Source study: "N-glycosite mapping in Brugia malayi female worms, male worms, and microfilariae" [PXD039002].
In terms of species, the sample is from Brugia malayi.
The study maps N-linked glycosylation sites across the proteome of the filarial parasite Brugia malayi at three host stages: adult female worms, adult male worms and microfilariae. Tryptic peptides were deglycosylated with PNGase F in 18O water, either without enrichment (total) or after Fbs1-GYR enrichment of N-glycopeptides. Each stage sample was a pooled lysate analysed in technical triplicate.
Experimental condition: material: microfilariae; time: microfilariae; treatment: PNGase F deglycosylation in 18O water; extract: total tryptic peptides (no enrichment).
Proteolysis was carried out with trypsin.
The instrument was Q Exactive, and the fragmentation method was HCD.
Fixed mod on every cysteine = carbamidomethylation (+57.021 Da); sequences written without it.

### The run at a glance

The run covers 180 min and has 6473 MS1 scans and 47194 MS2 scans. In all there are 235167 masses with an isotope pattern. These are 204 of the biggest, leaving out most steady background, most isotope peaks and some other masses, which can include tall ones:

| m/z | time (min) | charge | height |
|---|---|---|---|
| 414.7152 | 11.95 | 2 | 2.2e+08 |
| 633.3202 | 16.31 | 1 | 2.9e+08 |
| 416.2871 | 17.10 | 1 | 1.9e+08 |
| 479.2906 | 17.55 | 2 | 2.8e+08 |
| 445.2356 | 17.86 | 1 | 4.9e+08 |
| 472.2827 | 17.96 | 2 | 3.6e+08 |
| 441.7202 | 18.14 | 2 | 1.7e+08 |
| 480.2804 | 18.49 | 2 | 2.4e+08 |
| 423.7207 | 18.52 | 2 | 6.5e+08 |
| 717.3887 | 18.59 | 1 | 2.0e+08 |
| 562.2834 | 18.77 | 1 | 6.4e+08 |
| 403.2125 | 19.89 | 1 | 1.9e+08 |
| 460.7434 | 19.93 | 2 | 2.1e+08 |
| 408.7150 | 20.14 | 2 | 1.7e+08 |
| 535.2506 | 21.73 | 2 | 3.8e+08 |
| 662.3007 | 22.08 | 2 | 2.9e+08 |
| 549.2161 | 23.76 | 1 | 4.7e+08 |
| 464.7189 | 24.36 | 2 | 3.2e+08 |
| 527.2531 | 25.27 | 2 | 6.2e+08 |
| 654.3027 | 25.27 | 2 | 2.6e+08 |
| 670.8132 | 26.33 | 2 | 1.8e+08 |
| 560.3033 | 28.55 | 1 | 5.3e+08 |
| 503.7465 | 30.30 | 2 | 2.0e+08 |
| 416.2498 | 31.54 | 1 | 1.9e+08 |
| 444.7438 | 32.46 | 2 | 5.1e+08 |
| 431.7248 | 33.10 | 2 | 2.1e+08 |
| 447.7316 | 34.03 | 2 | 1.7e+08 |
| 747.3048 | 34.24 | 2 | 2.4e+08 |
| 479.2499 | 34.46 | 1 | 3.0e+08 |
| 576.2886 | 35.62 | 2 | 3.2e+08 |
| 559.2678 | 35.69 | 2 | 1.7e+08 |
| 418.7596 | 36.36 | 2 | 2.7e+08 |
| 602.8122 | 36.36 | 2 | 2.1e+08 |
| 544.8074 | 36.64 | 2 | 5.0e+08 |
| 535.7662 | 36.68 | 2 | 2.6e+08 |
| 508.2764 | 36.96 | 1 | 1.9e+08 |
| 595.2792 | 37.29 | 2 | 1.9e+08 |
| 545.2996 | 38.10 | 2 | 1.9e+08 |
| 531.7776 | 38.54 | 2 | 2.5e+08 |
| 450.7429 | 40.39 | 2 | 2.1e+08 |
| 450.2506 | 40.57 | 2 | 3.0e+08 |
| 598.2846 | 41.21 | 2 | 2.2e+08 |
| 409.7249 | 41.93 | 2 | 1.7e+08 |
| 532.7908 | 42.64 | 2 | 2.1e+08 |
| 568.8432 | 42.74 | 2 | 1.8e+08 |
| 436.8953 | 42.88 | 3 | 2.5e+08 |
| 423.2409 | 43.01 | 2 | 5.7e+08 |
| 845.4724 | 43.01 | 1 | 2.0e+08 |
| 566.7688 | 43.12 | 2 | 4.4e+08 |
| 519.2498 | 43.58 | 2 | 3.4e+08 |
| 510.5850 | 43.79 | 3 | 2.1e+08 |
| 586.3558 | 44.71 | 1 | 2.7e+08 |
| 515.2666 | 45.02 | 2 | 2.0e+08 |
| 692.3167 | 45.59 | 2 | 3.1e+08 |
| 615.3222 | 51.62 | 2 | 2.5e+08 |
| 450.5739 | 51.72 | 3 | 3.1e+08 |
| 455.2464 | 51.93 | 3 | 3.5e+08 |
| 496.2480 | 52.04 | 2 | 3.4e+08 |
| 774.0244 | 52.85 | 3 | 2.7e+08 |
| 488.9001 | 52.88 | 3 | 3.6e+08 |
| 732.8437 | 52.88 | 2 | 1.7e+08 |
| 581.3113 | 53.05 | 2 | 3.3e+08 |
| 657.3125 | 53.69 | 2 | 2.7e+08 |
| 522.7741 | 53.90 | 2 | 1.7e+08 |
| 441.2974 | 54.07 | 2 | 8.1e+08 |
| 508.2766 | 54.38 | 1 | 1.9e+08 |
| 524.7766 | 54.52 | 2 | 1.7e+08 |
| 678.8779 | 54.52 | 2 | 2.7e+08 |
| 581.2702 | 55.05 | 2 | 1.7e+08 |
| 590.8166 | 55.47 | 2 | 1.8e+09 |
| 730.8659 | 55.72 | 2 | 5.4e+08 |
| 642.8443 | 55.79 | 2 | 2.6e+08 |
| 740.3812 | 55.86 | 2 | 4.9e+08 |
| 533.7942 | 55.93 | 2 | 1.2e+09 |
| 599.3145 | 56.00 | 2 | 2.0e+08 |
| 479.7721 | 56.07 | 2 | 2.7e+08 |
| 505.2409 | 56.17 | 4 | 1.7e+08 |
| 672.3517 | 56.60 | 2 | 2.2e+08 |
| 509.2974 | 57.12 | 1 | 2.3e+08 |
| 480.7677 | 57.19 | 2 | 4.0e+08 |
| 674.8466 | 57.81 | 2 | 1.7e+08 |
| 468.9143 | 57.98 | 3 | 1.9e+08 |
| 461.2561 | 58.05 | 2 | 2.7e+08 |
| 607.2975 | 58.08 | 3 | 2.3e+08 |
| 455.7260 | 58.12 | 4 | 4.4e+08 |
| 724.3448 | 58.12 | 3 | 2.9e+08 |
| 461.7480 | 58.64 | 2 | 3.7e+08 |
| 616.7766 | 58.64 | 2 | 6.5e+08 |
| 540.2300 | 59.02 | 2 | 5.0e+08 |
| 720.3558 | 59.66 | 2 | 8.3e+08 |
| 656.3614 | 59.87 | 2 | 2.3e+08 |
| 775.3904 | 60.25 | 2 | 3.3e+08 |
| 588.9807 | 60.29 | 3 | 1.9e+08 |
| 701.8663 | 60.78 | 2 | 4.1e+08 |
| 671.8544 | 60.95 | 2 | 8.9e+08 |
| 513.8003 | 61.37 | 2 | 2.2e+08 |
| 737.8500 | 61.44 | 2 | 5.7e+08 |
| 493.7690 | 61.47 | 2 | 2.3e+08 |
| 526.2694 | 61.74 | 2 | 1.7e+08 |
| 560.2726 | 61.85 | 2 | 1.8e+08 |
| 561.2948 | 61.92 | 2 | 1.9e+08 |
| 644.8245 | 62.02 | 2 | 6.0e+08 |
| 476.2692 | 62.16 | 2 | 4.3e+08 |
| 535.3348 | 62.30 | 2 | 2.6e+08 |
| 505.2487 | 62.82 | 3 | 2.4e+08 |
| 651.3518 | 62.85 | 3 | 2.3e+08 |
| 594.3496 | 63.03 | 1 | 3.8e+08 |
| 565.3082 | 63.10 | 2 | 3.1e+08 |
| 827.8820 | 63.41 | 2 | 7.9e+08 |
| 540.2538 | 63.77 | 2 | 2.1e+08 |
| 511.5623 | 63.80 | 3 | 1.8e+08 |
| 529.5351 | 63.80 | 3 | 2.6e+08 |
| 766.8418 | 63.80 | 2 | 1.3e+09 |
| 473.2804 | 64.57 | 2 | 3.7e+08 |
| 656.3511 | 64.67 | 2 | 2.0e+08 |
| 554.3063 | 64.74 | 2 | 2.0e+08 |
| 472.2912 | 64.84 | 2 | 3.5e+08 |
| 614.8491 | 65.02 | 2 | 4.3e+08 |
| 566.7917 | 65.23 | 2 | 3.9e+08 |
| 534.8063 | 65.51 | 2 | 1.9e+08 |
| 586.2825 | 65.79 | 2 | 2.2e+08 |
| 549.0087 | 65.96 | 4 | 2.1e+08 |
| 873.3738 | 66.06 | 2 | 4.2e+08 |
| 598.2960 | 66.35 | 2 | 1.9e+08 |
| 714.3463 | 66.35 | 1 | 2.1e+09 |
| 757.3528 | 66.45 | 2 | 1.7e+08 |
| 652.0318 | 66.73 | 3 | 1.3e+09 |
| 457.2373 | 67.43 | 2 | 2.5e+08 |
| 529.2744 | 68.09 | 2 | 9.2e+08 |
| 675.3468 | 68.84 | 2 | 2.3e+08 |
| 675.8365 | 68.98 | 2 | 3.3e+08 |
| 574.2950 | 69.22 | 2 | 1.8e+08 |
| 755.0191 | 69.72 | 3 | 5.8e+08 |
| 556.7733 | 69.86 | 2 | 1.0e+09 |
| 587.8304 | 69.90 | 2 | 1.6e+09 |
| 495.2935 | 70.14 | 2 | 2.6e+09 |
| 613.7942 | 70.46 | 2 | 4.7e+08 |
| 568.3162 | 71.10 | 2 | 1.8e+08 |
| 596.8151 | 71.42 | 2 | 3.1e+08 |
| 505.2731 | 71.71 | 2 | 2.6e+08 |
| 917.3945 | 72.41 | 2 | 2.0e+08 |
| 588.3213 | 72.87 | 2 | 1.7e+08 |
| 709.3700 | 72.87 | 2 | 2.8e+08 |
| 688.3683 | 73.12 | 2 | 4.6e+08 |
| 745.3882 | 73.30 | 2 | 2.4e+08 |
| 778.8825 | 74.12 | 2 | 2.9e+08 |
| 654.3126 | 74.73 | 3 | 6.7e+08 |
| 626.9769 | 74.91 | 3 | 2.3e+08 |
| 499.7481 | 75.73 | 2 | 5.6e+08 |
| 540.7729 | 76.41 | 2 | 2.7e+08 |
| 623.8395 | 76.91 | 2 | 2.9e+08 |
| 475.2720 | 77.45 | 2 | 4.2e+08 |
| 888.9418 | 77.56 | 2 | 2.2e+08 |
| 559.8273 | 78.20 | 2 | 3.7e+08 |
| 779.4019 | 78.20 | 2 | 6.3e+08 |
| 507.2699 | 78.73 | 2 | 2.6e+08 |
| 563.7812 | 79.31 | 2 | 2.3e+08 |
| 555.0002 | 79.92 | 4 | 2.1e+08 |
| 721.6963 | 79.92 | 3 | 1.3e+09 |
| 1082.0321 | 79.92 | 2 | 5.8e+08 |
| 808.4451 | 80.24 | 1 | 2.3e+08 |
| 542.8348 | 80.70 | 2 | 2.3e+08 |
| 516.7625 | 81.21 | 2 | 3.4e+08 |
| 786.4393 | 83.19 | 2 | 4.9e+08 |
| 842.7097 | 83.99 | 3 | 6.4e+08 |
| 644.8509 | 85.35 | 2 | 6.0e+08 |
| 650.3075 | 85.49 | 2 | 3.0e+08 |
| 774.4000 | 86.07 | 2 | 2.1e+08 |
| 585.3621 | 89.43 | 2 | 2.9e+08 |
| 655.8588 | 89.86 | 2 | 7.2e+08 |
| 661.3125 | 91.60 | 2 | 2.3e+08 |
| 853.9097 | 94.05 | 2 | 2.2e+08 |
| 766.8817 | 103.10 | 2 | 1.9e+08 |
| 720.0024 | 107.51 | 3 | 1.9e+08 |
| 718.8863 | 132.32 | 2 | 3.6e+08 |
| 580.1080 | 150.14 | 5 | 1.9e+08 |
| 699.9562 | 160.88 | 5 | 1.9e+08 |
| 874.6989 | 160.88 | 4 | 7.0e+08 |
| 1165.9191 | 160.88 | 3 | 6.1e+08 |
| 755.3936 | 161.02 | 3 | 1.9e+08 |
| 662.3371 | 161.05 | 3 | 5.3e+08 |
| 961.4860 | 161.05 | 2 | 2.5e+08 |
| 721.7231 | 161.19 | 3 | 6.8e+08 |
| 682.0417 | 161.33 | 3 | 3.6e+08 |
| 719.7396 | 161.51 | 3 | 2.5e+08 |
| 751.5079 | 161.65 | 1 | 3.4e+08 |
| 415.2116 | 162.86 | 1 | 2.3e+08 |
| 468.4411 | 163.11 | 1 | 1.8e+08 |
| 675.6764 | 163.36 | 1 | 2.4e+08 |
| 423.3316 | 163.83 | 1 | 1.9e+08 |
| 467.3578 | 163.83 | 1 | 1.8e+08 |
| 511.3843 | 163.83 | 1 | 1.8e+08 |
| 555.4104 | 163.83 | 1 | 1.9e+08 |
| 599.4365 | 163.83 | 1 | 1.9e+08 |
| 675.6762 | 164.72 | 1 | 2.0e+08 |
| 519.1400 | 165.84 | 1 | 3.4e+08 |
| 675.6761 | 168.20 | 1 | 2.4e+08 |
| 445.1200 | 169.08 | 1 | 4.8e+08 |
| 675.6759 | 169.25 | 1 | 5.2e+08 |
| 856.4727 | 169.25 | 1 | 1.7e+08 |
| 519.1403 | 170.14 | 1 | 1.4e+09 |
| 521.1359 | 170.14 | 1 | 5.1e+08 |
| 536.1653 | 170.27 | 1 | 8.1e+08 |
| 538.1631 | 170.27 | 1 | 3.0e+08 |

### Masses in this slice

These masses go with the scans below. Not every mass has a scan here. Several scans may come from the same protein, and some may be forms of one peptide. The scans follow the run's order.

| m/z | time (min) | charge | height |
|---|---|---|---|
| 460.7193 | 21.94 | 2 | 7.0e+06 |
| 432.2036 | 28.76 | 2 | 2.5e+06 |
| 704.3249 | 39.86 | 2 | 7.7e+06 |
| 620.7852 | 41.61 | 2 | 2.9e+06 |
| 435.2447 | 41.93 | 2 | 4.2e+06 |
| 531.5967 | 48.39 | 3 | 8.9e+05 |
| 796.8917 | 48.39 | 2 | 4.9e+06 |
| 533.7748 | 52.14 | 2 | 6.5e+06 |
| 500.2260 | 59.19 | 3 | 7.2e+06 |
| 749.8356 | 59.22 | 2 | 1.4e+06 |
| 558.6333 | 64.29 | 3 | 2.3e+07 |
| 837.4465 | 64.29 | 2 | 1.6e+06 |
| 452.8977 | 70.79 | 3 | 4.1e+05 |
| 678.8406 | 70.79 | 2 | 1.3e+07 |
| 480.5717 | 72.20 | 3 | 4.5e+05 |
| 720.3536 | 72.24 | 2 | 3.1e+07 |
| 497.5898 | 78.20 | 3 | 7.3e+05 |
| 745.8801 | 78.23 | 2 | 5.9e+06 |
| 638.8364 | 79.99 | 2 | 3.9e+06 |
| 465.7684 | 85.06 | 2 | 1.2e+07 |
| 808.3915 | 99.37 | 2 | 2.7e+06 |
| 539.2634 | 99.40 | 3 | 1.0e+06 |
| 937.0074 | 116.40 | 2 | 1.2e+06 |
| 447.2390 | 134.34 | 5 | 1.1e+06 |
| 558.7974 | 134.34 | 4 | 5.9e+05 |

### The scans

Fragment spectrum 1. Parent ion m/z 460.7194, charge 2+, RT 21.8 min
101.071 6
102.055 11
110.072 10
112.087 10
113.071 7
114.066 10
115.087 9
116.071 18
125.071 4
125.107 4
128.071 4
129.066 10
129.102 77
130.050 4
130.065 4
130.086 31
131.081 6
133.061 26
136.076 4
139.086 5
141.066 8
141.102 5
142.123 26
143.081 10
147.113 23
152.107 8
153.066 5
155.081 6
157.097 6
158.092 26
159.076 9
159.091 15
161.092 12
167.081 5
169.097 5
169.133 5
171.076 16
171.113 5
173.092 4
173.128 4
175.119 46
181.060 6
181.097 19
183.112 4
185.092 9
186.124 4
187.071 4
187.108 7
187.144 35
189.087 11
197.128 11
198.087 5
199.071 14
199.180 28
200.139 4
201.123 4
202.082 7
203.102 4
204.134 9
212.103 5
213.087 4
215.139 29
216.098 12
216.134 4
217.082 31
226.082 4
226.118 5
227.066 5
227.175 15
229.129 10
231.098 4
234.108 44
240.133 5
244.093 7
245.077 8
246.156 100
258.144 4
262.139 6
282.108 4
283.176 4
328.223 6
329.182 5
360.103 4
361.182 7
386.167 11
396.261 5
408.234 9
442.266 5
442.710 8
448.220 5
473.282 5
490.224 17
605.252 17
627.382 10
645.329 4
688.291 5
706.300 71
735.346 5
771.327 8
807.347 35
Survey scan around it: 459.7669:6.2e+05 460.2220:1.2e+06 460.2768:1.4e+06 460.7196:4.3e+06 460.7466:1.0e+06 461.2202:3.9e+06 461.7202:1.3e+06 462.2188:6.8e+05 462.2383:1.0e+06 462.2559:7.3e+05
Peak labels:
y1 +R: 175.12
y2 +A: 246.16
y3 +D: 361.18
y4 +E: 490.22
y5 +D: 605.25
y6 +T: 706.30
y7 +T: 807.35
b2 +IT: 215.14
y1-NH3: 158.09
y2-NH3: 229.13
y6-H2O: 688.29
b2-H2O: 197.13
a2: 187.14
int(DED): 360.10
immonium E: 102.06
immonium R-NH3: 112.09
Rank 1: ITTDEDAR (high, 99%)
From: Bm5434 (Bm5434, A0A0H5SIG3)

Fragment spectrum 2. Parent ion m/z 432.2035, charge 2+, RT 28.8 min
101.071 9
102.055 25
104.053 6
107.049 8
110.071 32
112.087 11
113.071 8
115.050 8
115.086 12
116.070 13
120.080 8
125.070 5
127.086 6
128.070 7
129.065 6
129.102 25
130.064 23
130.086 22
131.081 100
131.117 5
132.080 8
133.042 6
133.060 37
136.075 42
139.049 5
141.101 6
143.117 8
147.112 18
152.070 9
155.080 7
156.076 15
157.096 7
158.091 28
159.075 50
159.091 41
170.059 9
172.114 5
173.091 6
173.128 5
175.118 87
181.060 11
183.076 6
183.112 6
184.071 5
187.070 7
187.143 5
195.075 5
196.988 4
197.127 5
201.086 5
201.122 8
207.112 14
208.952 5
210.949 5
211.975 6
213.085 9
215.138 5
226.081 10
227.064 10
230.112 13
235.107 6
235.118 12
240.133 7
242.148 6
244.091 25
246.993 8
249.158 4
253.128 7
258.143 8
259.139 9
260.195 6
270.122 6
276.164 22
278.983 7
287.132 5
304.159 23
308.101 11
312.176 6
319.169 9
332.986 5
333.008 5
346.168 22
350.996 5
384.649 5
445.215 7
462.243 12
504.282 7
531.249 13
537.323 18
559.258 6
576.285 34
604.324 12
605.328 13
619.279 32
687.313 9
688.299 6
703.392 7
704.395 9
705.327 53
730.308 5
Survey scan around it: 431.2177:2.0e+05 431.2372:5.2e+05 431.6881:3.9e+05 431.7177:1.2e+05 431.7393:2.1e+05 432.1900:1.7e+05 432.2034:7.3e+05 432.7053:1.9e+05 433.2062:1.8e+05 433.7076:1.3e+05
Peak labels:
y1 +R: 175.12
y2 +T: 276.16
y3 +W: 462.24
y4 +N: 576.29
y5 +E: 705.33
b2 +SA: 159.08
y1-NH3: 158.09
y2-NH3: 259.14
y3-NH3: 445.22
y4-NH3: 559.26
y5-H2O: 687.31
y5-NH3: 688.30
a2: 131.08
immonium E: 102.06
immonium R-NH3: 112.09
immonium W: 159.09
Rank 1: SAENWTR (fairly high, 90%)
From: Bm5434 (Bm5434, A0A0H5SIG3)

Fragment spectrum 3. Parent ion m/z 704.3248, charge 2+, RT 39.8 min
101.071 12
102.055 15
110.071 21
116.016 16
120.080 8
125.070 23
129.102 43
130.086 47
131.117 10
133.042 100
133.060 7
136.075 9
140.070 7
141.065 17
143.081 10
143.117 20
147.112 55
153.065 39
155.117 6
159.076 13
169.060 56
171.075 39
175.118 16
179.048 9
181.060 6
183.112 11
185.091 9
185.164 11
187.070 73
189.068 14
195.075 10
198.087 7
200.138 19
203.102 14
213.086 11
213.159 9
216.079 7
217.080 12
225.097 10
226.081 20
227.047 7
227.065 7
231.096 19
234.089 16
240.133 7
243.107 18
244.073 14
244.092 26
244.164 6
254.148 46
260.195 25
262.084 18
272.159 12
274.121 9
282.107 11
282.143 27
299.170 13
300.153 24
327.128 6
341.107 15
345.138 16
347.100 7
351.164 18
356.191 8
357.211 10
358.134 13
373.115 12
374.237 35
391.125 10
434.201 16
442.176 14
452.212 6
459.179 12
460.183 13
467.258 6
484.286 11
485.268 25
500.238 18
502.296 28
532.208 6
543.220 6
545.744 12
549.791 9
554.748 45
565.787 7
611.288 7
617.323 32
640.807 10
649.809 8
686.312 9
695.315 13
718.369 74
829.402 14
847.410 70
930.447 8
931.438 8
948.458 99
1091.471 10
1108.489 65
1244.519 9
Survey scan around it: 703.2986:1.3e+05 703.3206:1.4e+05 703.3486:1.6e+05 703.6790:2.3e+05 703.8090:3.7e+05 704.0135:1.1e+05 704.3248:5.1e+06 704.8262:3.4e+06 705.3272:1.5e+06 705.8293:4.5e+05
Peak labels:
y1 +K: 147.11
y2 +I: 260.20
y3 +N: 374.24
y4 +Q: 502.30
y5 +D: 617.32
y6 +T: 718.37
y7 +E: 847.41
y8 +T: 948.46
y9 +C: 1108.49
y9++: 554.75
y10++ +I: 611.29
b2 +EG: 187.07
b3 +I: 300.15
b4 +C: 460.18
y1-H2O: 129.10
y1-NH3: 130.09
y3-NH3: 357.21
y4-H2O: 484.29
y4-NH3: 485.27
y7-H2O: 829.40
y8-H2O: 930.45
y8-NH3: 931.44
y9-NH3: 1091.47
y9-H2O++: 545.74
b2-H2O: 169.06
b3-H2O: 282.14
b4-H2O: 442.18
b5-H2O: 543.22
a1: 102.06
a2: 159.08
a3: 272.16
precursor-H2O++: 695.32
int(TE-CO): 203.10
int(TE-H2O): 213.09
int(TD): 217.08
int(TE): 231.10
int(CT-CO): 234.09
int(QN): 243.11
int(CT-H2O): 244.07
int(DQ): 244.09
int(CT): 262.08
int(IC): 274.12
int(TDQ-H2O): 327.13
int(TDQ): 345.14
int(QNI): 356.19
int(DQN): 358.13
int(CTE-H2O): 373.12
int(CTE): 391.13
int(TDQN): 459.18
immonium Q: 101.07
immonium C(cam): 133.04
Rank 1: EGICTETDQNIK (high, 99%)
From: Bm5434 (Bm5434, A0A0H5SIG3)

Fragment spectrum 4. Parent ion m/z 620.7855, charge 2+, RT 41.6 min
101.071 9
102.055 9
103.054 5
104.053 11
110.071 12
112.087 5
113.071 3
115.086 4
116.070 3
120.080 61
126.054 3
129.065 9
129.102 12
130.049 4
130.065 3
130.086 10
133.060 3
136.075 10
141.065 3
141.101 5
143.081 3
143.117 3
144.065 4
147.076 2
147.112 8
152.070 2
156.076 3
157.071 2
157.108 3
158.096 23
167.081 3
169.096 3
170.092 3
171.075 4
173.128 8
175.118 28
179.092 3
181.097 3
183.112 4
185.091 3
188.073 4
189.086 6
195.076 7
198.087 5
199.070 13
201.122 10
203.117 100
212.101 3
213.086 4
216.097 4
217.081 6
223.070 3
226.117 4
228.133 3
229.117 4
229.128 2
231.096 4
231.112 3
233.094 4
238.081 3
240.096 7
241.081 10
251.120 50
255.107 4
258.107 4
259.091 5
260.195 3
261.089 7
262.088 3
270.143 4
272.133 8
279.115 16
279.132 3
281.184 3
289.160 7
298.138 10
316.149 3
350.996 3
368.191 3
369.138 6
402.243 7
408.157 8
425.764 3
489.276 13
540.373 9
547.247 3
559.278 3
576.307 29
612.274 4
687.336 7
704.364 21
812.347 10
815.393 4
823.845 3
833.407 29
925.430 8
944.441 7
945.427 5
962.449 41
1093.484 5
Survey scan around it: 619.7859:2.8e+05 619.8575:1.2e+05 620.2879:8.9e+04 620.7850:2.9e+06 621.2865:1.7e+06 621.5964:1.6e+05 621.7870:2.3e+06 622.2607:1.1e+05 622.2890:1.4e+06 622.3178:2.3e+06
Peak labels:
y1 +R: 175.12
y2 +N: 289.16
y3 +L: 402.24
y4 +S: 489.28
y5 +S: 576.31
y6 +Q: 704.36
y7 +E: 833.41
y8 +E: 962.45
y9 +M: 1093.48
y9++: 547.25
b2 +FM: 279.12
b3 +E: 408.16
y1-H2O: 157.11
y2-NH3: 272.13
y5-NH3: 559.28
y6-NH3: 687.34
y7-H2O: 815.39
y8-H2O: 944.44
y8-NH3: 945.43
a2: 251.12
precursor-NH3++: 612.27
int(SL-CO): 173.13
int(SL-H2O): 183.11
int(QS-H2O): 198.09
int(SL): 201.12
int(QS): 216.10
int(LN): 228.13
int(EE-CO): 231.10
int(ME-CO): 233.09
int(EQ-H2O): 240.10
int(EE-H2O): 241.08
int(EQ): 258.11
int(EE): 259.09
int(ME): 261.09
immonium Q: 101.07
immonium E: 102.06
immonium M: 104.05
immonium R-NH3: 112.09
immonium F: 120.08
Rank 1: FMEEQSSLNR (high, 99%)
From: Bm5434 (Bm5434, A0A0H5SIG3)

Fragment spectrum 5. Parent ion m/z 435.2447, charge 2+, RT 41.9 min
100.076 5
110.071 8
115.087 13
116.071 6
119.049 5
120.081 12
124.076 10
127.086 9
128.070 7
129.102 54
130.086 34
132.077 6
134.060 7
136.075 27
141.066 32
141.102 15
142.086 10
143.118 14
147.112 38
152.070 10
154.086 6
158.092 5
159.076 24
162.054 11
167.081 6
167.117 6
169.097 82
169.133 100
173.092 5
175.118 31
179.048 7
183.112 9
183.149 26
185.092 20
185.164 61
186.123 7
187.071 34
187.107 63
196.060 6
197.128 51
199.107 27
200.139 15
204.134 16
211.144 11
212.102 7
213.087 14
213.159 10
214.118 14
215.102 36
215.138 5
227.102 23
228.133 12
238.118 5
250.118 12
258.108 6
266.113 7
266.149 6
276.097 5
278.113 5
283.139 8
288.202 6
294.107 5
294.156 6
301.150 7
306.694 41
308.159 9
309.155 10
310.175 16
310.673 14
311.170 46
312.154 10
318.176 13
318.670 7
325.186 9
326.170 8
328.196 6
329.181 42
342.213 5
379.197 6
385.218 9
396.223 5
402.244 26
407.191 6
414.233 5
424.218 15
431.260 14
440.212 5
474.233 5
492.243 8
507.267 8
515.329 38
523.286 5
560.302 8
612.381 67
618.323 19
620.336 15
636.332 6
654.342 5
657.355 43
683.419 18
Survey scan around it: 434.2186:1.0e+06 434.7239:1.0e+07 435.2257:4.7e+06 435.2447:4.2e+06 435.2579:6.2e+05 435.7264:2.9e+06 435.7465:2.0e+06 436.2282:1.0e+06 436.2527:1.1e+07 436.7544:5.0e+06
Peak labels:
y1 +R: 175.12
y2 +I: 288.20
y3 +N: 402.24
y4 +I: 515.33
y5 +P: 612.38
y5++: 306.69
y6 +A: 683.42
y6++: 342.21
b2 +AD: 187.07
b3 +A: 258.11
y1-NH3: 158.09
y3-NH3: 385.22
a2: 159.08
Rank 1: ADAPINIR (high, 99%)
From: Bm5434 (Bm5434, A0A0H5SIG3)

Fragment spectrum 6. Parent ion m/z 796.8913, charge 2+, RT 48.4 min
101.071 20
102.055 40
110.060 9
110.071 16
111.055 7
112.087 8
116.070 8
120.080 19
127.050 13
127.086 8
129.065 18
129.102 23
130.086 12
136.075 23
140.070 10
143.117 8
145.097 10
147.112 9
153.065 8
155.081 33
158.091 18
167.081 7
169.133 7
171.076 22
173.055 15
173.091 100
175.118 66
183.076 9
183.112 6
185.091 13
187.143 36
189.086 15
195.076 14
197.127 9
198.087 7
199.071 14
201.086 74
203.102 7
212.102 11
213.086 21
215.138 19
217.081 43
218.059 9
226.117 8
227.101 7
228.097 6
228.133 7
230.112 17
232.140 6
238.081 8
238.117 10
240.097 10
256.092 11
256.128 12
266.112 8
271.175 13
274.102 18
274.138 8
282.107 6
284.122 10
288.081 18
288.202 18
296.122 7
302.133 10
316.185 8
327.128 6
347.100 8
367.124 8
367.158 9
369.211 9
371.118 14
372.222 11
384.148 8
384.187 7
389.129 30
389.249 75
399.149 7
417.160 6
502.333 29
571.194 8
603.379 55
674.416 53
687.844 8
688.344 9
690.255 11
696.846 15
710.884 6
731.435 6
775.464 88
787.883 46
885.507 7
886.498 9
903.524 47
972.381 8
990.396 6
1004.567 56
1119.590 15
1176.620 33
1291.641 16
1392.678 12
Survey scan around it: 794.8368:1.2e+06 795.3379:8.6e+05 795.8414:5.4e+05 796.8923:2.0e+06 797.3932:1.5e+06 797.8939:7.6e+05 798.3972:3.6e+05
Peak labels:
y1 +R: 175.12
y2 +I: 288.20
y3 +T: 389.25
y4 +I: 502.33
y5 +T: 603.38
y6 +A: 674.42
y7 +T: 775.46
y8 +Q: 903.52
y9 +T: 1004.57
y10 +D: 1119.59
y11 +G: 1176.62
y12 +D: 1291.64
y13 +T: 1392.68
y13++: 696.85
b2 +AE: 201.09
b3 +T: 302.13
b4 +D: 417.16
b7 +GDT: 690.26
b10 +QTA: 990.40
y1-NH3: 158.09
y2-NH3: 271.18
y3-NH3: 372.22
y8-H2O: 885.51
y8-NH3: 886.50
y13-H2O++: 687.84
b2-H2O: 183.08
b3-H2O: 284.12
b4-H2O: 399.15
b6-H2O: 571.19
b10-H2O: 972.38
a2: 173.09
a3: 274.14
precursor-H2O++: 787.88
int(DG): 173.06
int(TI-CO): 187.14
int(TD-CO): 189.09
int(TI-H2O): 197.13
int(TD-H2O): 199.07
int(TQ-H2O): 212.10
int(TI): 215.14
int(TD): 217.08
int(TQ): 230.11
int(TDG-H2O): 256.09
int(TDG): 274.10
int(DGD): 288.08
int(TIT): 316.19
int(TDGD): 389.13
immonium Q: 101.07
immonium E: 102.06
immonium R-NH3: 112.09
y13-H2O++ isotope: 688.34
Rank 1: AETDGDTQTATITIR (high, 99%)
From: Bm5434 (Bm5434, A0A0H5SIG3)

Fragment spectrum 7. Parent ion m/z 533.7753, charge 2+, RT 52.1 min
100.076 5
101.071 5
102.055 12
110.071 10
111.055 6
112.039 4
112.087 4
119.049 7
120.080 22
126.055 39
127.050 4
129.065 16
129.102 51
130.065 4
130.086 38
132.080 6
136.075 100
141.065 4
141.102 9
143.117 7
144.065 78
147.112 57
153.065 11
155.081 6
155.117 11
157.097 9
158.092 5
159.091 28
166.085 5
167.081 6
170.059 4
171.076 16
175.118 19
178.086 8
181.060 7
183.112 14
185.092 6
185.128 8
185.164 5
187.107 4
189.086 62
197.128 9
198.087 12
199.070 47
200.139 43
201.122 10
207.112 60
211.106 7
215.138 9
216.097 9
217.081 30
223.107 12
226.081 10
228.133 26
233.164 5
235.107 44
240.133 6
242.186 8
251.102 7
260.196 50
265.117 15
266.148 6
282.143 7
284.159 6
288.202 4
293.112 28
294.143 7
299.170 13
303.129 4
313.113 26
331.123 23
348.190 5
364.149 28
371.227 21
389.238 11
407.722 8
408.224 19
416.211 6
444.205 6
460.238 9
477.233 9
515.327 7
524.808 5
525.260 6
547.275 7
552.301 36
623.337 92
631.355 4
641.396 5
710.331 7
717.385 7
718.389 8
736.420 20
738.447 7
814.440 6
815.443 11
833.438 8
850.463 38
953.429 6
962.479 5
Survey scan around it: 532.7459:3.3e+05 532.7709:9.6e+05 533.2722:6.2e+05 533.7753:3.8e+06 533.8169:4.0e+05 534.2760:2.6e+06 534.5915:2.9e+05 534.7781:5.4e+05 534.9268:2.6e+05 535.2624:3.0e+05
Peak labels:
y1 +K: 147.11
y2 +I: 260.20
y3 +E: 389.24
y4 +Y: 552.30
y5 +A: 623.34
y6 +I: 736.42
y7 +N: 850.46
b2 +DT: 217.08
b3 +N: 331.12
b4 +I: 444.21
y1-H2O: 129.10
y1-NH3: 130.09
y2-H2O: 242.19
y3-H2O: 371.23
y7-NH3: 833.44
b2-H2O: 199.07
b3-H2O: 313.11
a2: 189.09
a3: 303.13
a4: 416.21
precursor-NH3++: 525.26
int(IA): 185.13
int(TN-H2O): 198.09
int(NI-CO): 200.14
int(AY-CO): 207.11
int(TN): 216.10
int(NI): 228.13
int(AY): 235.11
int(YE-CO): 265.12
int(YE): 293.11
int(NIA): 299.17
int(IAY): 348.19
int(AYE): 364.15
int(IAYE): 477.23
immonium E: 102.06
immonium Y: 136.08
Rank 1: DTNIAYEIK (high, 99%)
From: Bm5434 (Bm5434, A0A0H5SIG3)

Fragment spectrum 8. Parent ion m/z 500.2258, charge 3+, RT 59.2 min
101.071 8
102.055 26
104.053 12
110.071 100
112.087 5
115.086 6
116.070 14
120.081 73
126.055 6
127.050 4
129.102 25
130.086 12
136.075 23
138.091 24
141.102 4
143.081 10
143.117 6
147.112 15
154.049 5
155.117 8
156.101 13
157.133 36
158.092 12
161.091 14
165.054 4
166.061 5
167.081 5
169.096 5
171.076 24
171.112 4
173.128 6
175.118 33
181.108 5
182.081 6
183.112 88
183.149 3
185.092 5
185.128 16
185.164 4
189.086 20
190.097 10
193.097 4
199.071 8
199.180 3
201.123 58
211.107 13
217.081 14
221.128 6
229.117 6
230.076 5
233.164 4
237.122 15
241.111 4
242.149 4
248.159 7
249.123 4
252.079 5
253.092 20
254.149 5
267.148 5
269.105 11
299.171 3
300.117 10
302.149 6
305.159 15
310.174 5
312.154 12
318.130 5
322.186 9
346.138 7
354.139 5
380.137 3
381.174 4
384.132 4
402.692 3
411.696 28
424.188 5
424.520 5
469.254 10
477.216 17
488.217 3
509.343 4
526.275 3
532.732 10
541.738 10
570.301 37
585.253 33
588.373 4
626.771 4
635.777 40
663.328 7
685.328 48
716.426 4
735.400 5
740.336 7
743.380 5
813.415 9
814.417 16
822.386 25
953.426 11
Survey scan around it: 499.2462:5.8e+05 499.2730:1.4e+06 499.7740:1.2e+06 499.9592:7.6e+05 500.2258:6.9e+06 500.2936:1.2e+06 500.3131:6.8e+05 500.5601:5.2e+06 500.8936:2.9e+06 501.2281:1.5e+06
Peak labels:
y1 +R: 175.12
y2 +F: 322.19
y3 +F: 469.25
y4 +T: 570.30
y5 +D: 685.33
y6 +H: 822.39
y6++: 411.70
y7 +M: 953.43
y7++: 477.22
y8++ +E: 541.74
y9++ +S: 585.25
y10++ +T: 635.78
y10+++: 424.19
b2 +EV: 229.12
y1-NH3: 158.09
y2-NH3: 305.16
y6-H2O++: 402.69
y8-H2O++: 532.73
y10-H2O++: 626.77
b2-H2O: 211.11
b3-H2O: 312.15
a1: 102.06
a2: 201.12
int(TS-CO): 161.09
int(TS-H2O): 171.08
int(TS): 189.09
int(SE-H2O): 199.07
int(SE): 217.08
int(TF-CO): 221.13
int(MH-CO): 241.11
int(TF): 249.12
int(HD): 253.09
int(MH): 269.11
int(TSE-H2O): 300.12
int(TSE): 318.13
int(HDT): 354.14
int(MHD): 384.13
immonium M: 104.05
immonium H: 110.07
immonium R-NH3: 112.09
immonium F: 120.08
y10+++ isotope: 424.52
Rank 1: EVTSEMHDTFFR (high, 99%)
From: Bm5434 (Bm5434, A0A0H5SIG3)

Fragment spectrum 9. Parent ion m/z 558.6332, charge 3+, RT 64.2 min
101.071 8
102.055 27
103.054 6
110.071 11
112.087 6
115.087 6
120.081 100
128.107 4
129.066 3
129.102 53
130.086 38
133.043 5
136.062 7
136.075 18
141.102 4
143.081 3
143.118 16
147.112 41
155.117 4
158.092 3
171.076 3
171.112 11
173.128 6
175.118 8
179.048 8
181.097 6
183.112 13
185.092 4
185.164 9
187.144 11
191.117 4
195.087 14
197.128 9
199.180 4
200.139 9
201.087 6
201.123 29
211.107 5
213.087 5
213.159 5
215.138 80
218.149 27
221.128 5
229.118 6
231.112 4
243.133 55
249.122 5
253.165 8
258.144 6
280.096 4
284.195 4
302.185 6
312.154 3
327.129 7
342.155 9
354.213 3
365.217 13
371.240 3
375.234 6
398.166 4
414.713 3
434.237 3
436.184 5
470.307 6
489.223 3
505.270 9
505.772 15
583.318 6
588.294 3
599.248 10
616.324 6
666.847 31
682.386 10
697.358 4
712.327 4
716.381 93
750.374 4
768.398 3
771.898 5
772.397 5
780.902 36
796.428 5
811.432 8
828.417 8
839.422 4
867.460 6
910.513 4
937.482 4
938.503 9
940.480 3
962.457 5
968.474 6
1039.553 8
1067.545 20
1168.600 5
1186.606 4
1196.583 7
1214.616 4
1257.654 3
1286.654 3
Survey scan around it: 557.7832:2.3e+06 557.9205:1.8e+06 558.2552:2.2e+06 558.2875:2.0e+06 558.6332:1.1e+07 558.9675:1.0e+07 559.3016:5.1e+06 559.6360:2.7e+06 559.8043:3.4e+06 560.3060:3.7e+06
Peak labels:
y1 +K: 147.11
y2 +A: 218.15
y3 +F: 365.22
y3++: 183.11
y7: 750.37
y9 +PD: 962.46
y11++ +LR: 616.32
y12++ +T: 666.85
y13++ +V: 716.38
y14++ +E: 780.90
b2 +IE: 243.13
y1-H2O: 129.10
y1-NH3: 130.09
y2-H2O: 200.14
y2-NH3: 201.12
y11-NH3: 1214.62
y14-H2O++: 771.90
a2: 215.14
int(AA-CO): 115.09
int(AA): 143.08
int(PD-CO): 185.09
int(AE): 201.09
int(EV-H2O): 211.11
int(PD): 213.09
int(EV): 229.12
int(PDN): 327.13
int(TLR): 371.24
int(PDNA): 398.17
int(VTLR): 470.31
immonium E: 102.06
immonium R-NH3: 112.09
immonium F: 120.08
y14-H2O++ isotope: 772.40
Rank 1: IEVTLRPDNAAEFAK (high, 99%)
From: Bm5434 (Bm5434, A0A0H5SIG3)

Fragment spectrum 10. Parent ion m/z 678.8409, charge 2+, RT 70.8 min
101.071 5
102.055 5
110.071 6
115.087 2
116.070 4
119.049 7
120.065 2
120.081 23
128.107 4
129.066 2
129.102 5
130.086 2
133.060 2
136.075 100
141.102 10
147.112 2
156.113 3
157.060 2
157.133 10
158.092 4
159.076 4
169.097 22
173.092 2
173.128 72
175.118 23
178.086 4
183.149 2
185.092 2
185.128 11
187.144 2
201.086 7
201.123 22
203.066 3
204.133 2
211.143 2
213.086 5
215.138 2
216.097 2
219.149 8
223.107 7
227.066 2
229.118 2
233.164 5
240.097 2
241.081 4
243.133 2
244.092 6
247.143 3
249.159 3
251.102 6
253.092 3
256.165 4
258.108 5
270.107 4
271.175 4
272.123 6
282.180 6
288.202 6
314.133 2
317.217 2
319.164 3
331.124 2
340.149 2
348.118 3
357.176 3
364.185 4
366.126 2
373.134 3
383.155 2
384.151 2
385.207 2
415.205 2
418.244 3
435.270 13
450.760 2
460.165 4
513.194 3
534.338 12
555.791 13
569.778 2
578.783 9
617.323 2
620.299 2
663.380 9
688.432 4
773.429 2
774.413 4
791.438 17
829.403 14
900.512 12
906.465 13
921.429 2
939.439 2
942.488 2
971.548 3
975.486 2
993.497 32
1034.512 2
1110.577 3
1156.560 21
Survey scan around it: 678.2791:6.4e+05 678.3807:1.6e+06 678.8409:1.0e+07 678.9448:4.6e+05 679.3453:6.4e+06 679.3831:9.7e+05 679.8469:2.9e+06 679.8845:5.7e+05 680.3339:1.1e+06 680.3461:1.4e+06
Peak labels:
y1 +R: 175.12
y2 +I: 288.20
y3 +F: 435.27
y4 +V: 534.34
y5 +E: 663.38
y6 +Q: 791.44
y7 +D: 906.47
y8 +S: 993.50
y9 +Y: 1156.56
y9++: 578.78
b2 +SL: 201.12
b3 +Y: 364.19
y1-NH3: 158.09
y2-NH3: 271.18
y3-NH3: 418.24
y6-H2O: 773.43
y6-NH3: 774.41
y8-H2O: 975.49
y9-H2O++: 569.78
a2: 173.13
int(SD): 203.07
int(DQ-CO): 216.10
int(VF-CO): 219.15
int(YS-CO): 223.11
int(EV): 229.12
int(QE-H2O): 240.10
int(DQ): 244.09
int(VF): 247.14
int(YS): 251.10
int(QE): 258.11
int(SDQ): 331.12
int(YSD-H2O): 348.12
int(QEV): 357.18
int(YSD): 366.13
int(DQE): 373.13
int(SDQE): 460.17
immonium Q: 101.07
immonium E: 102.06
immonium F: 120.08
immonium Y: 136.08
Rank 1: SLYSDQEVFIR (high, 99%)
From: Bm5434 (Bm5434, A0A0H5SIG3)

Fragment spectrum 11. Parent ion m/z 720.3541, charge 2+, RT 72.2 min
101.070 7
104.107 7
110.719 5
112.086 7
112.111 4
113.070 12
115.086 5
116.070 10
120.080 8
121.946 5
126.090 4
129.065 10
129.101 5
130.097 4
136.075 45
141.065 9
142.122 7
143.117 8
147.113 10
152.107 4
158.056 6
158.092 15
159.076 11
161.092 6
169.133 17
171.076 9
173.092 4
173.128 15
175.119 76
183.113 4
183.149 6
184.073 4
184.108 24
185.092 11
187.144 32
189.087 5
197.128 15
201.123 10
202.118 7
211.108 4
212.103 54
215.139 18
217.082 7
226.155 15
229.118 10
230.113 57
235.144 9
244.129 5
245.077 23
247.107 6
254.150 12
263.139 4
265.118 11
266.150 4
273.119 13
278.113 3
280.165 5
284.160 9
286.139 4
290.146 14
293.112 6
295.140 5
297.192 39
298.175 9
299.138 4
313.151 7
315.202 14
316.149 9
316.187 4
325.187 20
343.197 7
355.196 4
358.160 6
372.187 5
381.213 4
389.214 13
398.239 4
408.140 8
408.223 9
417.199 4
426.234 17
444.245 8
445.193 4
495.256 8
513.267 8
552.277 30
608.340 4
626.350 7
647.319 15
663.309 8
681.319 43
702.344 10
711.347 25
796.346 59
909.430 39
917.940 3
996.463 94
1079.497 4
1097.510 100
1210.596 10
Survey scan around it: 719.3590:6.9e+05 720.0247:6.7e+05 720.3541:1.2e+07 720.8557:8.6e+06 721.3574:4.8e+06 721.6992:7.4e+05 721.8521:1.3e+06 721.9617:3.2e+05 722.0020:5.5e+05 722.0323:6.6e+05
Peak labels:
y1 +R: 175.12
y2 +D: 290.15
y3 +V: 389.21
y4 +Y: 552.28
y5 +E: 681.32
y6 +D: 796.35
y7 +L: 909.43
y8 +S: 996.46
y9 +T: 1097.51
y10 +L: 1210.60
b2 +AG: 129.07
b3 +T: 230.11
b4 +L: 343.20
b5 +T: 444.25
y1-NH3: 158.09
y2-NH3: 273.12
y3-NH3: 372.19
y5-H2O: 663.31
y9-H2O: 1079.50
y11-H2O++: 647.32
b3-H2O: 212.10
b4-H2O: 325.19
b5-H2O: 426.23
b6-H2O: 513.27
b7-H2O: 626.35
a2: 101.07
a3: 202.12
a4: 315.20
precursor-H2O++: 711.35
int(GT-H2O): 141.07
int(GT): 159.08
int(TS-CO): 161.09
int(TS-H2O): 171.08
int(SL-CO): 173.13
int(SL-H2O): 183.11
int(TL-CO): 187.14
int(TS): 189.09
int(TL-H2O): 197.13
int(SL): 201.12
int(TL): 215.14
int(DE-CO): 217.08
int(LD): 229.12
int(YV-CO): 235.14
int(DE): 245.08
int(YV): 263.14
int(EY-CO): 265.12
int(EY): 293.11
int(TLT-H2O): 298.18
int(SLD): 316.15
int(TLT): 316.19
int(LDE): 358.16
int(DEY): 408.14
int(TSLD): 417.20
int(SLDE): 445.19
immonium R-NH3: 112.09
immonium Y: 136.08
Rank 1: AGTLTSLDEYVDR (high, 99%)
From: Bm5434 (Bm5434, A0A0H5SIG3)

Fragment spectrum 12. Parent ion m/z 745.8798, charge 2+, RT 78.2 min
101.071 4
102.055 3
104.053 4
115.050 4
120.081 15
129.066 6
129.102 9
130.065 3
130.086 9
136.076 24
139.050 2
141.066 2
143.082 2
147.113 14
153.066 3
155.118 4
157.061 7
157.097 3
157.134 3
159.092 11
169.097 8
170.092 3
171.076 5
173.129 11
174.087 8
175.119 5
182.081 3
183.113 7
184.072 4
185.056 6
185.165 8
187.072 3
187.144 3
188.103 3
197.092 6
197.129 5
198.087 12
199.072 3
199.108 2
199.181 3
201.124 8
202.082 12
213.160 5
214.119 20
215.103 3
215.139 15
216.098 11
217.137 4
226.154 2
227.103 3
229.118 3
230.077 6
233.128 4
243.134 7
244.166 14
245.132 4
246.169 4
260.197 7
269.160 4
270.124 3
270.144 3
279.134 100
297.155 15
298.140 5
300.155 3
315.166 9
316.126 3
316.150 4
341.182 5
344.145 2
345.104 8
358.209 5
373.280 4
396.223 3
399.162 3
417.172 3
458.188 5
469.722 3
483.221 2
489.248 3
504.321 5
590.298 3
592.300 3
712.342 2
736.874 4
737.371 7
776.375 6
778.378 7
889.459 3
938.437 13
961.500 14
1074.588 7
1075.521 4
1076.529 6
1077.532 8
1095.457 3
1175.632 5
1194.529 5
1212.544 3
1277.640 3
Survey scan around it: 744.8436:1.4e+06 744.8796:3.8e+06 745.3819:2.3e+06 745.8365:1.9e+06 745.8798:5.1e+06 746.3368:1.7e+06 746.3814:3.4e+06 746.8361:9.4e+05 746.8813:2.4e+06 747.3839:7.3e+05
Peak labels:
y1 +K: 147.11
y2 +P: 244.17
y3 +N: 358.21
y4 +M: 489.25
y5 +T: 590.30
y6 +W: 776.38
y7 +I: 889.46
y9 +DA: 1075.52
b2 +VN: 214.12
b3 +T: 315.17
y1-H2O: 129.10
y1-NH3: 130.09
y2-H2O: 226.15
y3-NH3: 341.18
b2-NH3: 197.09
b3-H2O: 297.16
b3-NH3: 298.14
b4-H2O: 396.22
int(DAI): 300.16
int(TVD): 316.15
immonium M: 104.05
immonium W: 159.09
y9 isotope: 1076.53
y9 2nd isotope: 1077.53
Rank 1: VNTVDAIWTMNPK picked at isotope +2 (high, 99%)
From: Bm5434 (Bm5434, A0A0H5SIG3)

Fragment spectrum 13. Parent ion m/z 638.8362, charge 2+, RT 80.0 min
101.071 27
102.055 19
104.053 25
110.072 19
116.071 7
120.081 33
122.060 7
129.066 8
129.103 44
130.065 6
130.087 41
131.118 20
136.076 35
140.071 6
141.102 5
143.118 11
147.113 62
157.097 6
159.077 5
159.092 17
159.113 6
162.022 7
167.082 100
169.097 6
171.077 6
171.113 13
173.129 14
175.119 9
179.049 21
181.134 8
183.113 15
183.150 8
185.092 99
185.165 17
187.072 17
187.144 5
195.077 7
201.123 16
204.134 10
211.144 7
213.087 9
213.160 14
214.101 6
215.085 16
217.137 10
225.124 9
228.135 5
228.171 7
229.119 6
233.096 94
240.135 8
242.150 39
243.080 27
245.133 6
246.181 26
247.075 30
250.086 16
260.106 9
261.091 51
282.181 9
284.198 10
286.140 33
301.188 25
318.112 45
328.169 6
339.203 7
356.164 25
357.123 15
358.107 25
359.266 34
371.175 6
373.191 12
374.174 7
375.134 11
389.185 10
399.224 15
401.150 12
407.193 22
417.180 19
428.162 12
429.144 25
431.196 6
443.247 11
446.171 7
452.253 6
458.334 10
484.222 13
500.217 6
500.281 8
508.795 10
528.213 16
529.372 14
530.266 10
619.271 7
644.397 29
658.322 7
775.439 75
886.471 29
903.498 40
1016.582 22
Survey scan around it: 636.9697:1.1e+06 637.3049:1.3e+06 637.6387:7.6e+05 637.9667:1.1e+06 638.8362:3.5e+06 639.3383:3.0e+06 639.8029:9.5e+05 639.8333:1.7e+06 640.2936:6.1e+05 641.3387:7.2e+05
Peak labels:
y1 +K: 147.11
y2 +V: 246.18
y3 +L: 359.27
y4 +V: 458.33
y5 +A: 529.37
y6 +D: 644.40
y7 +M: 775.44
y8 +Q: 903.50
y8++: 452.25
y9 +L: 1016.58
y9++: 508.80
b2 +EM: 261.09
b3 +L: 374.17
y1-H2O: 129.10
y1-NH3: 130.09
y2-H2O: 228.17
y8-NH3: 886.47
y8-H2O++: 443.25
y9-NH3++: 500.28
b2-H2O: 243.08
b3-H2O: 356.16
b4-H2O: 484.22
a1: 102.06
a2: 233.10
int(AVL): 284.20
int(DAV): 286.14
int(MDA): 318.11
int(MLQ): 373.19
int(QMD): 375.13
int(DAVL): 399.22
int(MDAV): 417.18
int(QMDA): 446.17
immonium Q: 101.07
immonium M: 104.05
Rank 1: EMLQMDAVLVK (high, 99%)
From: Bm5434 (Bm5434, A0A0H5SIG3)

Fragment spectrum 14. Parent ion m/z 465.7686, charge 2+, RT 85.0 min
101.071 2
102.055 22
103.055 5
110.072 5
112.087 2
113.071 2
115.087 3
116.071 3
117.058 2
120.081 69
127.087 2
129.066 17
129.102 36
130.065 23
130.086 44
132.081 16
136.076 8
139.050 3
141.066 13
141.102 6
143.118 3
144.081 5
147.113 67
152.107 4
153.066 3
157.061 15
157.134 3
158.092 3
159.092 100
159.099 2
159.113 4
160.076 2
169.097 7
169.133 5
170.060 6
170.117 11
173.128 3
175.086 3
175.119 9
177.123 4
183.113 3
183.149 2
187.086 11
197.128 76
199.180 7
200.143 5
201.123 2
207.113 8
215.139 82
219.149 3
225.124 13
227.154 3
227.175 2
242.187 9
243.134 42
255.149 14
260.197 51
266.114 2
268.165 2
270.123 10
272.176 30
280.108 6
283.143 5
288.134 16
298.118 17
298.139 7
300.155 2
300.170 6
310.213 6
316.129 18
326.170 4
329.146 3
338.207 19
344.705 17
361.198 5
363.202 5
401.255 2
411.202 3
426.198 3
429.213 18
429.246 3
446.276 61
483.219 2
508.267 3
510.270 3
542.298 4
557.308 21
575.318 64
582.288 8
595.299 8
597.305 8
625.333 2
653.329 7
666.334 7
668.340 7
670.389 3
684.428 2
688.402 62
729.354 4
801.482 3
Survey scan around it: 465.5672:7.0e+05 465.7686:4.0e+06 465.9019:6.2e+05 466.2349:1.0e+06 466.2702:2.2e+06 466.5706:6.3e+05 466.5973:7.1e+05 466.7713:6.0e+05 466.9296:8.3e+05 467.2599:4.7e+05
Peak labels:
y1 +K: 147.11
y2 +L: 260.20
y3 +W: 446.28
y4 +E: 575.32
y5 +L: 688.40
y5++: 344.71
y6 +L: 801.48
b2 +EL: 243.13
y1-H2O: 129.10
y1-NH3: 130.09
y2-H2O: 242.19
y3-NH3: 429.25
y4-H2O: 557.31
y5-H2O: 670.39
b2-H2O: 225.12
b3-H2O: 338.21
b5-H2O: 653.33
a1: 102.06
a2: 215.14
int(LL-CO): 199.18
int(LL): 227.18
int(WL-CO): 272.18
int(EW-CO): 288.13
int(EW-H2O): 298.12
int(WL): 300.17
int(EW): 316.13
int(LEW-H2O): 411.20
int(LEW): 429.21
int(LLEW): 542.30
immonium W: 159.09
Rank 1: ELLEWLK (high, 99%)
From: Bm5434 (Bm5434, A0A0H5SIG3)

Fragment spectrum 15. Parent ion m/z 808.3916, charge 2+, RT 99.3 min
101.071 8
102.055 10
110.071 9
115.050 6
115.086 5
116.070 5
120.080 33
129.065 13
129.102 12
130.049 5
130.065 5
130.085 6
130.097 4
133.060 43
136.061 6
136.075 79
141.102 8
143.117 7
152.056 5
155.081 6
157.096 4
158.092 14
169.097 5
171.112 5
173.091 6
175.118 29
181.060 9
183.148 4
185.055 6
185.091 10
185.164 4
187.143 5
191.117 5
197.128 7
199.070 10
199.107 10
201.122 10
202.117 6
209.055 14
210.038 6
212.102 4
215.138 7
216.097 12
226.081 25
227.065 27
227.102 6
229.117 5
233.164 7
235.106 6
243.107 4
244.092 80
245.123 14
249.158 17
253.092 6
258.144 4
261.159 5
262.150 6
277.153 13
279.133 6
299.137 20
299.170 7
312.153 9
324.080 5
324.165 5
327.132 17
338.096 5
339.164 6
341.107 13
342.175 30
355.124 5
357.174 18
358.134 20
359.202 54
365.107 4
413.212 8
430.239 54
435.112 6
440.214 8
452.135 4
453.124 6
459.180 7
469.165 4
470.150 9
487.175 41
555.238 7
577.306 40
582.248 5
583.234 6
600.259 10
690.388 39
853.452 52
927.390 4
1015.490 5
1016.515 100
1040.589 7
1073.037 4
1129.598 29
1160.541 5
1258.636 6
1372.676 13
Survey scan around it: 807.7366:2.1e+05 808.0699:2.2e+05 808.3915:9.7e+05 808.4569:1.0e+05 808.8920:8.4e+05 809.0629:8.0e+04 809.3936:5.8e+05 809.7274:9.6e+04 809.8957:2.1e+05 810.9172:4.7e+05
Peak labels:
y1 +R: 175.12
y2 +S: 262.15
y3 +P: 359.20
y4 +A: 430.24
y5 +F: 577.31
y6 +L: 690.39
y7 +Y: 853.45
y8 +Y: 1016.52
y9 +I: 1129.60
y10 +E: 1258.64
y11 +N: 1372.68
b2 +DQ: 244.09
b3 +N: 358.13
b4 +E: 487.18
b5 +I: 600.26
y1-NH3: 158.09
y2-NH3: 245.12
y3-NH3: 342.18
y4-NH3: 413.21
b2-H2O: 226.08
b2-NH3: 227.07
b3-NH3: 341.11
b4-H2O: 469.17
b4-NH3: 470.15
b5-H2O: 582.25
b5-NH3: 583.23
a2: 216.10
a4: 459.18
int(AP-CO): 141.10
int(PS-CO): 157.10
int(AP): 169.10
int(PS): 185.09
int(LF-CO): 233.16
int(QN): 243.11
int(IY-CO): 249.16
int(LF): 261.16
int(IY): 277.15
int(YY-CO): 299.14
int(YY): 327.13
int(NEI-H2O): 339.16
int(NEI): 357.17
int(IYY): 440.21
immonium Q: 101.07
immonium E: 102.06
immonium F: 120.08
immonium Y: 136.08
Rank 1: DQNEIYYLFAPSR (high, 99%)
From: Bm5434 (Bm5434, A0A0H5SIG3)

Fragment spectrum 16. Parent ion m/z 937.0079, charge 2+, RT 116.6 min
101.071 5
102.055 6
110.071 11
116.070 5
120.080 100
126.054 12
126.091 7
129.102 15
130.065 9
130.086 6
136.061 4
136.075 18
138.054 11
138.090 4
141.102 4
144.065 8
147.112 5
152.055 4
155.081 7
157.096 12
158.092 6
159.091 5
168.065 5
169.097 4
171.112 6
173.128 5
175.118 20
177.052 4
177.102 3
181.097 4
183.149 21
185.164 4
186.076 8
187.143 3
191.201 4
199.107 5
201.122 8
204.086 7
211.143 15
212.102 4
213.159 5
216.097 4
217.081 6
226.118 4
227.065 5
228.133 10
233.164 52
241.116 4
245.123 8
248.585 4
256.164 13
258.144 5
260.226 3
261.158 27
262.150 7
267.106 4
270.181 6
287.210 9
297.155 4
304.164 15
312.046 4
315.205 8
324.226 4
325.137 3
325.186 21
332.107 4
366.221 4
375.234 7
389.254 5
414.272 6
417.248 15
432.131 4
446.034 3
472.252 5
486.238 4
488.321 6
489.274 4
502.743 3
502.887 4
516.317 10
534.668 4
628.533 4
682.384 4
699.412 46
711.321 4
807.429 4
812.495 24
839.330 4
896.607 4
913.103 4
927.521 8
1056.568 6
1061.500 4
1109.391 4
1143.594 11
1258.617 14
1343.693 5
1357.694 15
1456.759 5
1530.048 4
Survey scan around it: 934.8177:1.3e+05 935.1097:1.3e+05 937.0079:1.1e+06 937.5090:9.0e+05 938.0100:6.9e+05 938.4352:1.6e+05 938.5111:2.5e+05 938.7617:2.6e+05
Peak labels:
y1 +R: 175.12
y2 +S: 262.15
y3 +L: 375.23
y4 +N: 489.27
y6 +PL: 699.41
y7 +I: 812.50
y8 +D: 927.52
y9 +E: 1056.57
y10 +S: 1143.59
y11 +D: 1258.62
y12 +V: 1357.69
y13 +V: 1456.76
b2 +FL: 261.16
b4 +VG: 417.25
b5 +V: 516.32
y1-NH3: 158.09
y2-NH3: 245.12
y4-NH3: 472.25
y6-NH3: 682.38
a2: 233.16
a4: 389.25
a5: 488.32
int(VG-CO): 129.10
int(VG): 157.10
int(LS-CO): 173.13
int(IP-CO): 183.15
int(LV-CO): 185.16
int(LS): 201.12
int(IP): 211.14
int(LV): 213.16
int(SE): 217.08
int(LN): 228.13
int(VGV): 256.16
int(LVG): 270.18
int(IPL): 324.23
int(PLN): 325.19
int(DSE): 332.11
immonium E: 102.06
immonium F: 120.08
Rank 1: FLVGVVDSEDIPLNLSR (high, 99%)
From: Bm5434 (Bm5434, A0A0H5SIG3)

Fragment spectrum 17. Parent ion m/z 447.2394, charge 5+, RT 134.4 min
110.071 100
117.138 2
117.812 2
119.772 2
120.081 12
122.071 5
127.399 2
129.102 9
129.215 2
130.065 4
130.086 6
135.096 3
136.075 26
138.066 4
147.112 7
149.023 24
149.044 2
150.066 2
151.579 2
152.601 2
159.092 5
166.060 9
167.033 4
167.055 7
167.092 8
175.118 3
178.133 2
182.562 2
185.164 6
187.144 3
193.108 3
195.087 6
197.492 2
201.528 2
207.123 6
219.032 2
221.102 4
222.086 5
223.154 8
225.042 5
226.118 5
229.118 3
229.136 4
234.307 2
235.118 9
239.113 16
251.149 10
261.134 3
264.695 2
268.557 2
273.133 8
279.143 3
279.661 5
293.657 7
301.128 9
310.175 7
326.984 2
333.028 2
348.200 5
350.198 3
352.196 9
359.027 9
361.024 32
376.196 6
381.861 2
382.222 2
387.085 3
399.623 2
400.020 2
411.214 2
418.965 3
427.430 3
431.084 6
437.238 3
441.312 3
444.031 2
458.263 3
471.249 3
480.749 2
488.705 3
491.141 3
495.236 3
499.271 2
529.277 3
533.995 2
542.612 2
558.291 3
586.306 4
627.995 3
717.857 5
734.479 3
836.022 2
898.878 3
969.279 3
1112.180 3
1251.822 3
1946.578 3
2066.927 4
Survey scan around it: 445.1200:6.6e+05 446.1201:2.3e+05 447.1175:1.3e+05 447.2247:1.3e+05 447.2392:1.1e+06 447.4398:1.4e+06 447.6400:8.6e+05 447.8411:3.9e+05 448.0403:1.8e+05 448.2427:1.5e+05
Peak labels:
y1 +K: 147.11
y2 +Y: 310.18
y11++: 717.86
b2 +TH: 239.11
b3 +L: 352.20
b5 +PH: 586.31
b5++: 293.66
b6++ +L: 350.20
b14+++: 558.29
y1-H2O: 129.10
y1-NH3: 130.09
b2-H2O: 221.10
int(HLP): 348.20
immonium H: 110.07
immonium Y: 136.08
Rank 1: THLPHLVNDRPQYTIHYK (fairly high, 90%)
From: Bm5434 (Bm5434, A0A0H5SIG3)

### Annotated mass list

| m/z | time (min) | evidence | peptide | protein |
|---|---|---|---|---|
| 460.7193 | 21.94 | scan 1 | ITTDEDAR | Bm5434 (A0A0H5SIG3) |
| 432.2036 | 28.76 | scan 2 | SAENWTR | Bm5434 (A0A0H5SIG3) |
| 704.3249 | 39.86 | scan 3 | EGICTETDQNIK | Bm5434 (A0A0H5SIG3) |
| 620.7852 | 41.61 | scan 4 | FMEEQSSLNR | Bm5434 (A0A0H5SIG3) |
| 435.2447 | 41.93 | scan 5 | ADAPINIR | Bm5434 (A0A0H5SIG3) |
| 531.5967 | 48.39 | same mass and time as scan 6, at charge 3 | AETDGDTQTATITIR | Bm5434 (A0A0H5SIG3) |
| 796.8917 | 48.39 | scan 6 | AETDGDTQTATITIR | Bm5434 (A0A0H5SIG3) |
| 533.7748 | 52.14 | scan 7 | DTNIAYEIK | Bm5434 (A0A0H5SIG3) |
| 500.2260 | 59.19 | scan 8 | EVTSEMHDTFFR | Bm5434 (A0A0H5SIG3) |
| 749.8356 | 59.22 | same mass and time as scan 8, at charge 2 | EVTSEMHDTFFR | Bm5434 (A0A0H5SIG3) |
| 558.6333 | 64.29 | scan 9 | IEVTLRPDNAAEFAK | Bm5434 (A0A0H5SIG3) |
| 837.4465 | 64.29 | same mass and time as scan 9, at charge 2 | IEVTLRPDNAAEFAK | Bm5434 (A0A0H5SIG3) |
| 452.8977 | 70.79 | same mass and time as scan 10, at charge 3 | SLYSDQEVFIR | Bm5434 (A0A0H5SIG3) |
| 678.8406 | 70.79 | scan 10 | SLYSDQEVFIR | Bm5434 (A0A0H5SIG3) |
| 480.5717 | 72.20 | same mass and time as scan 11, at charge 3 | AGTLTSLDEYVDR | Bm5434 (A0A0H5SIG3) |
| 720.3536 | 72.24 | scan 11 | AGTLTSLDEYVDR | Bm5434 (A0A0H5SIG3) |
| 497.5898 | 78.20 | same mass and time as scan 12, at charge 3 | VNTVDAIWTMNPK picked at isotope +2 | Bm5434 (A0A0H5SIG3) |
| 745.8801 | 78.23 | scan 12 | VNTVDAIWTMNPK picked at isotope +2 | Bm5434 (A0A0H5SIG3) |
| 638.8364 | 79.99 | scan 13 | EMLQMDAVLVK | Bm5434 (A0A0H5SIG3) |
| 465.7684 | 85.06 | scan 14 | ELLEWLK | Bm5434 (A0A0H5SIG3) |
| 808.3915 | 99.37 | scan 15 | DQNEIYYLFAPSR | Bm5434 (A0A0H5SIG3) |
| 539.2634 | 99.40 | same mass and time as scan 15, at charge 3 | DQNEIYYLFAPSR | Bm5434 (A0A0H5SIG3) |
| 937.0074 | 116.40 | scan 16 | FLVGVVDSEDIPLNLSR | Bm5434 (A0A0H5SIG3) |
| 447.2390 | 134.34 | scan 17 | THLPHLVNDRPQYTIHYK | Bm5434 (A0A0H5SIG3) |
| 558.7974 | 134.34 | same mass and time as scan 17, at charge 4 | THLPHLVNDRPQYTIHYK | Bm5434 (A0A0H5SIG3) |

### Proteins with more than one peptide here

- Scans 1, 2, 3, 4, 5, 6, 7, 8, 9, 10, 11, 12, 13, 14, 15, 16 and 17: 17 peptides of Bm5434 (Bm5434, A0A0H5SIG3). These scans cover residues 104-114, 137-153, 184-193, 254-268, 294-318, 323-348, 395-422, 459-470, 486-498, 502-514, 558-579 and 585-591 of its 714 residues.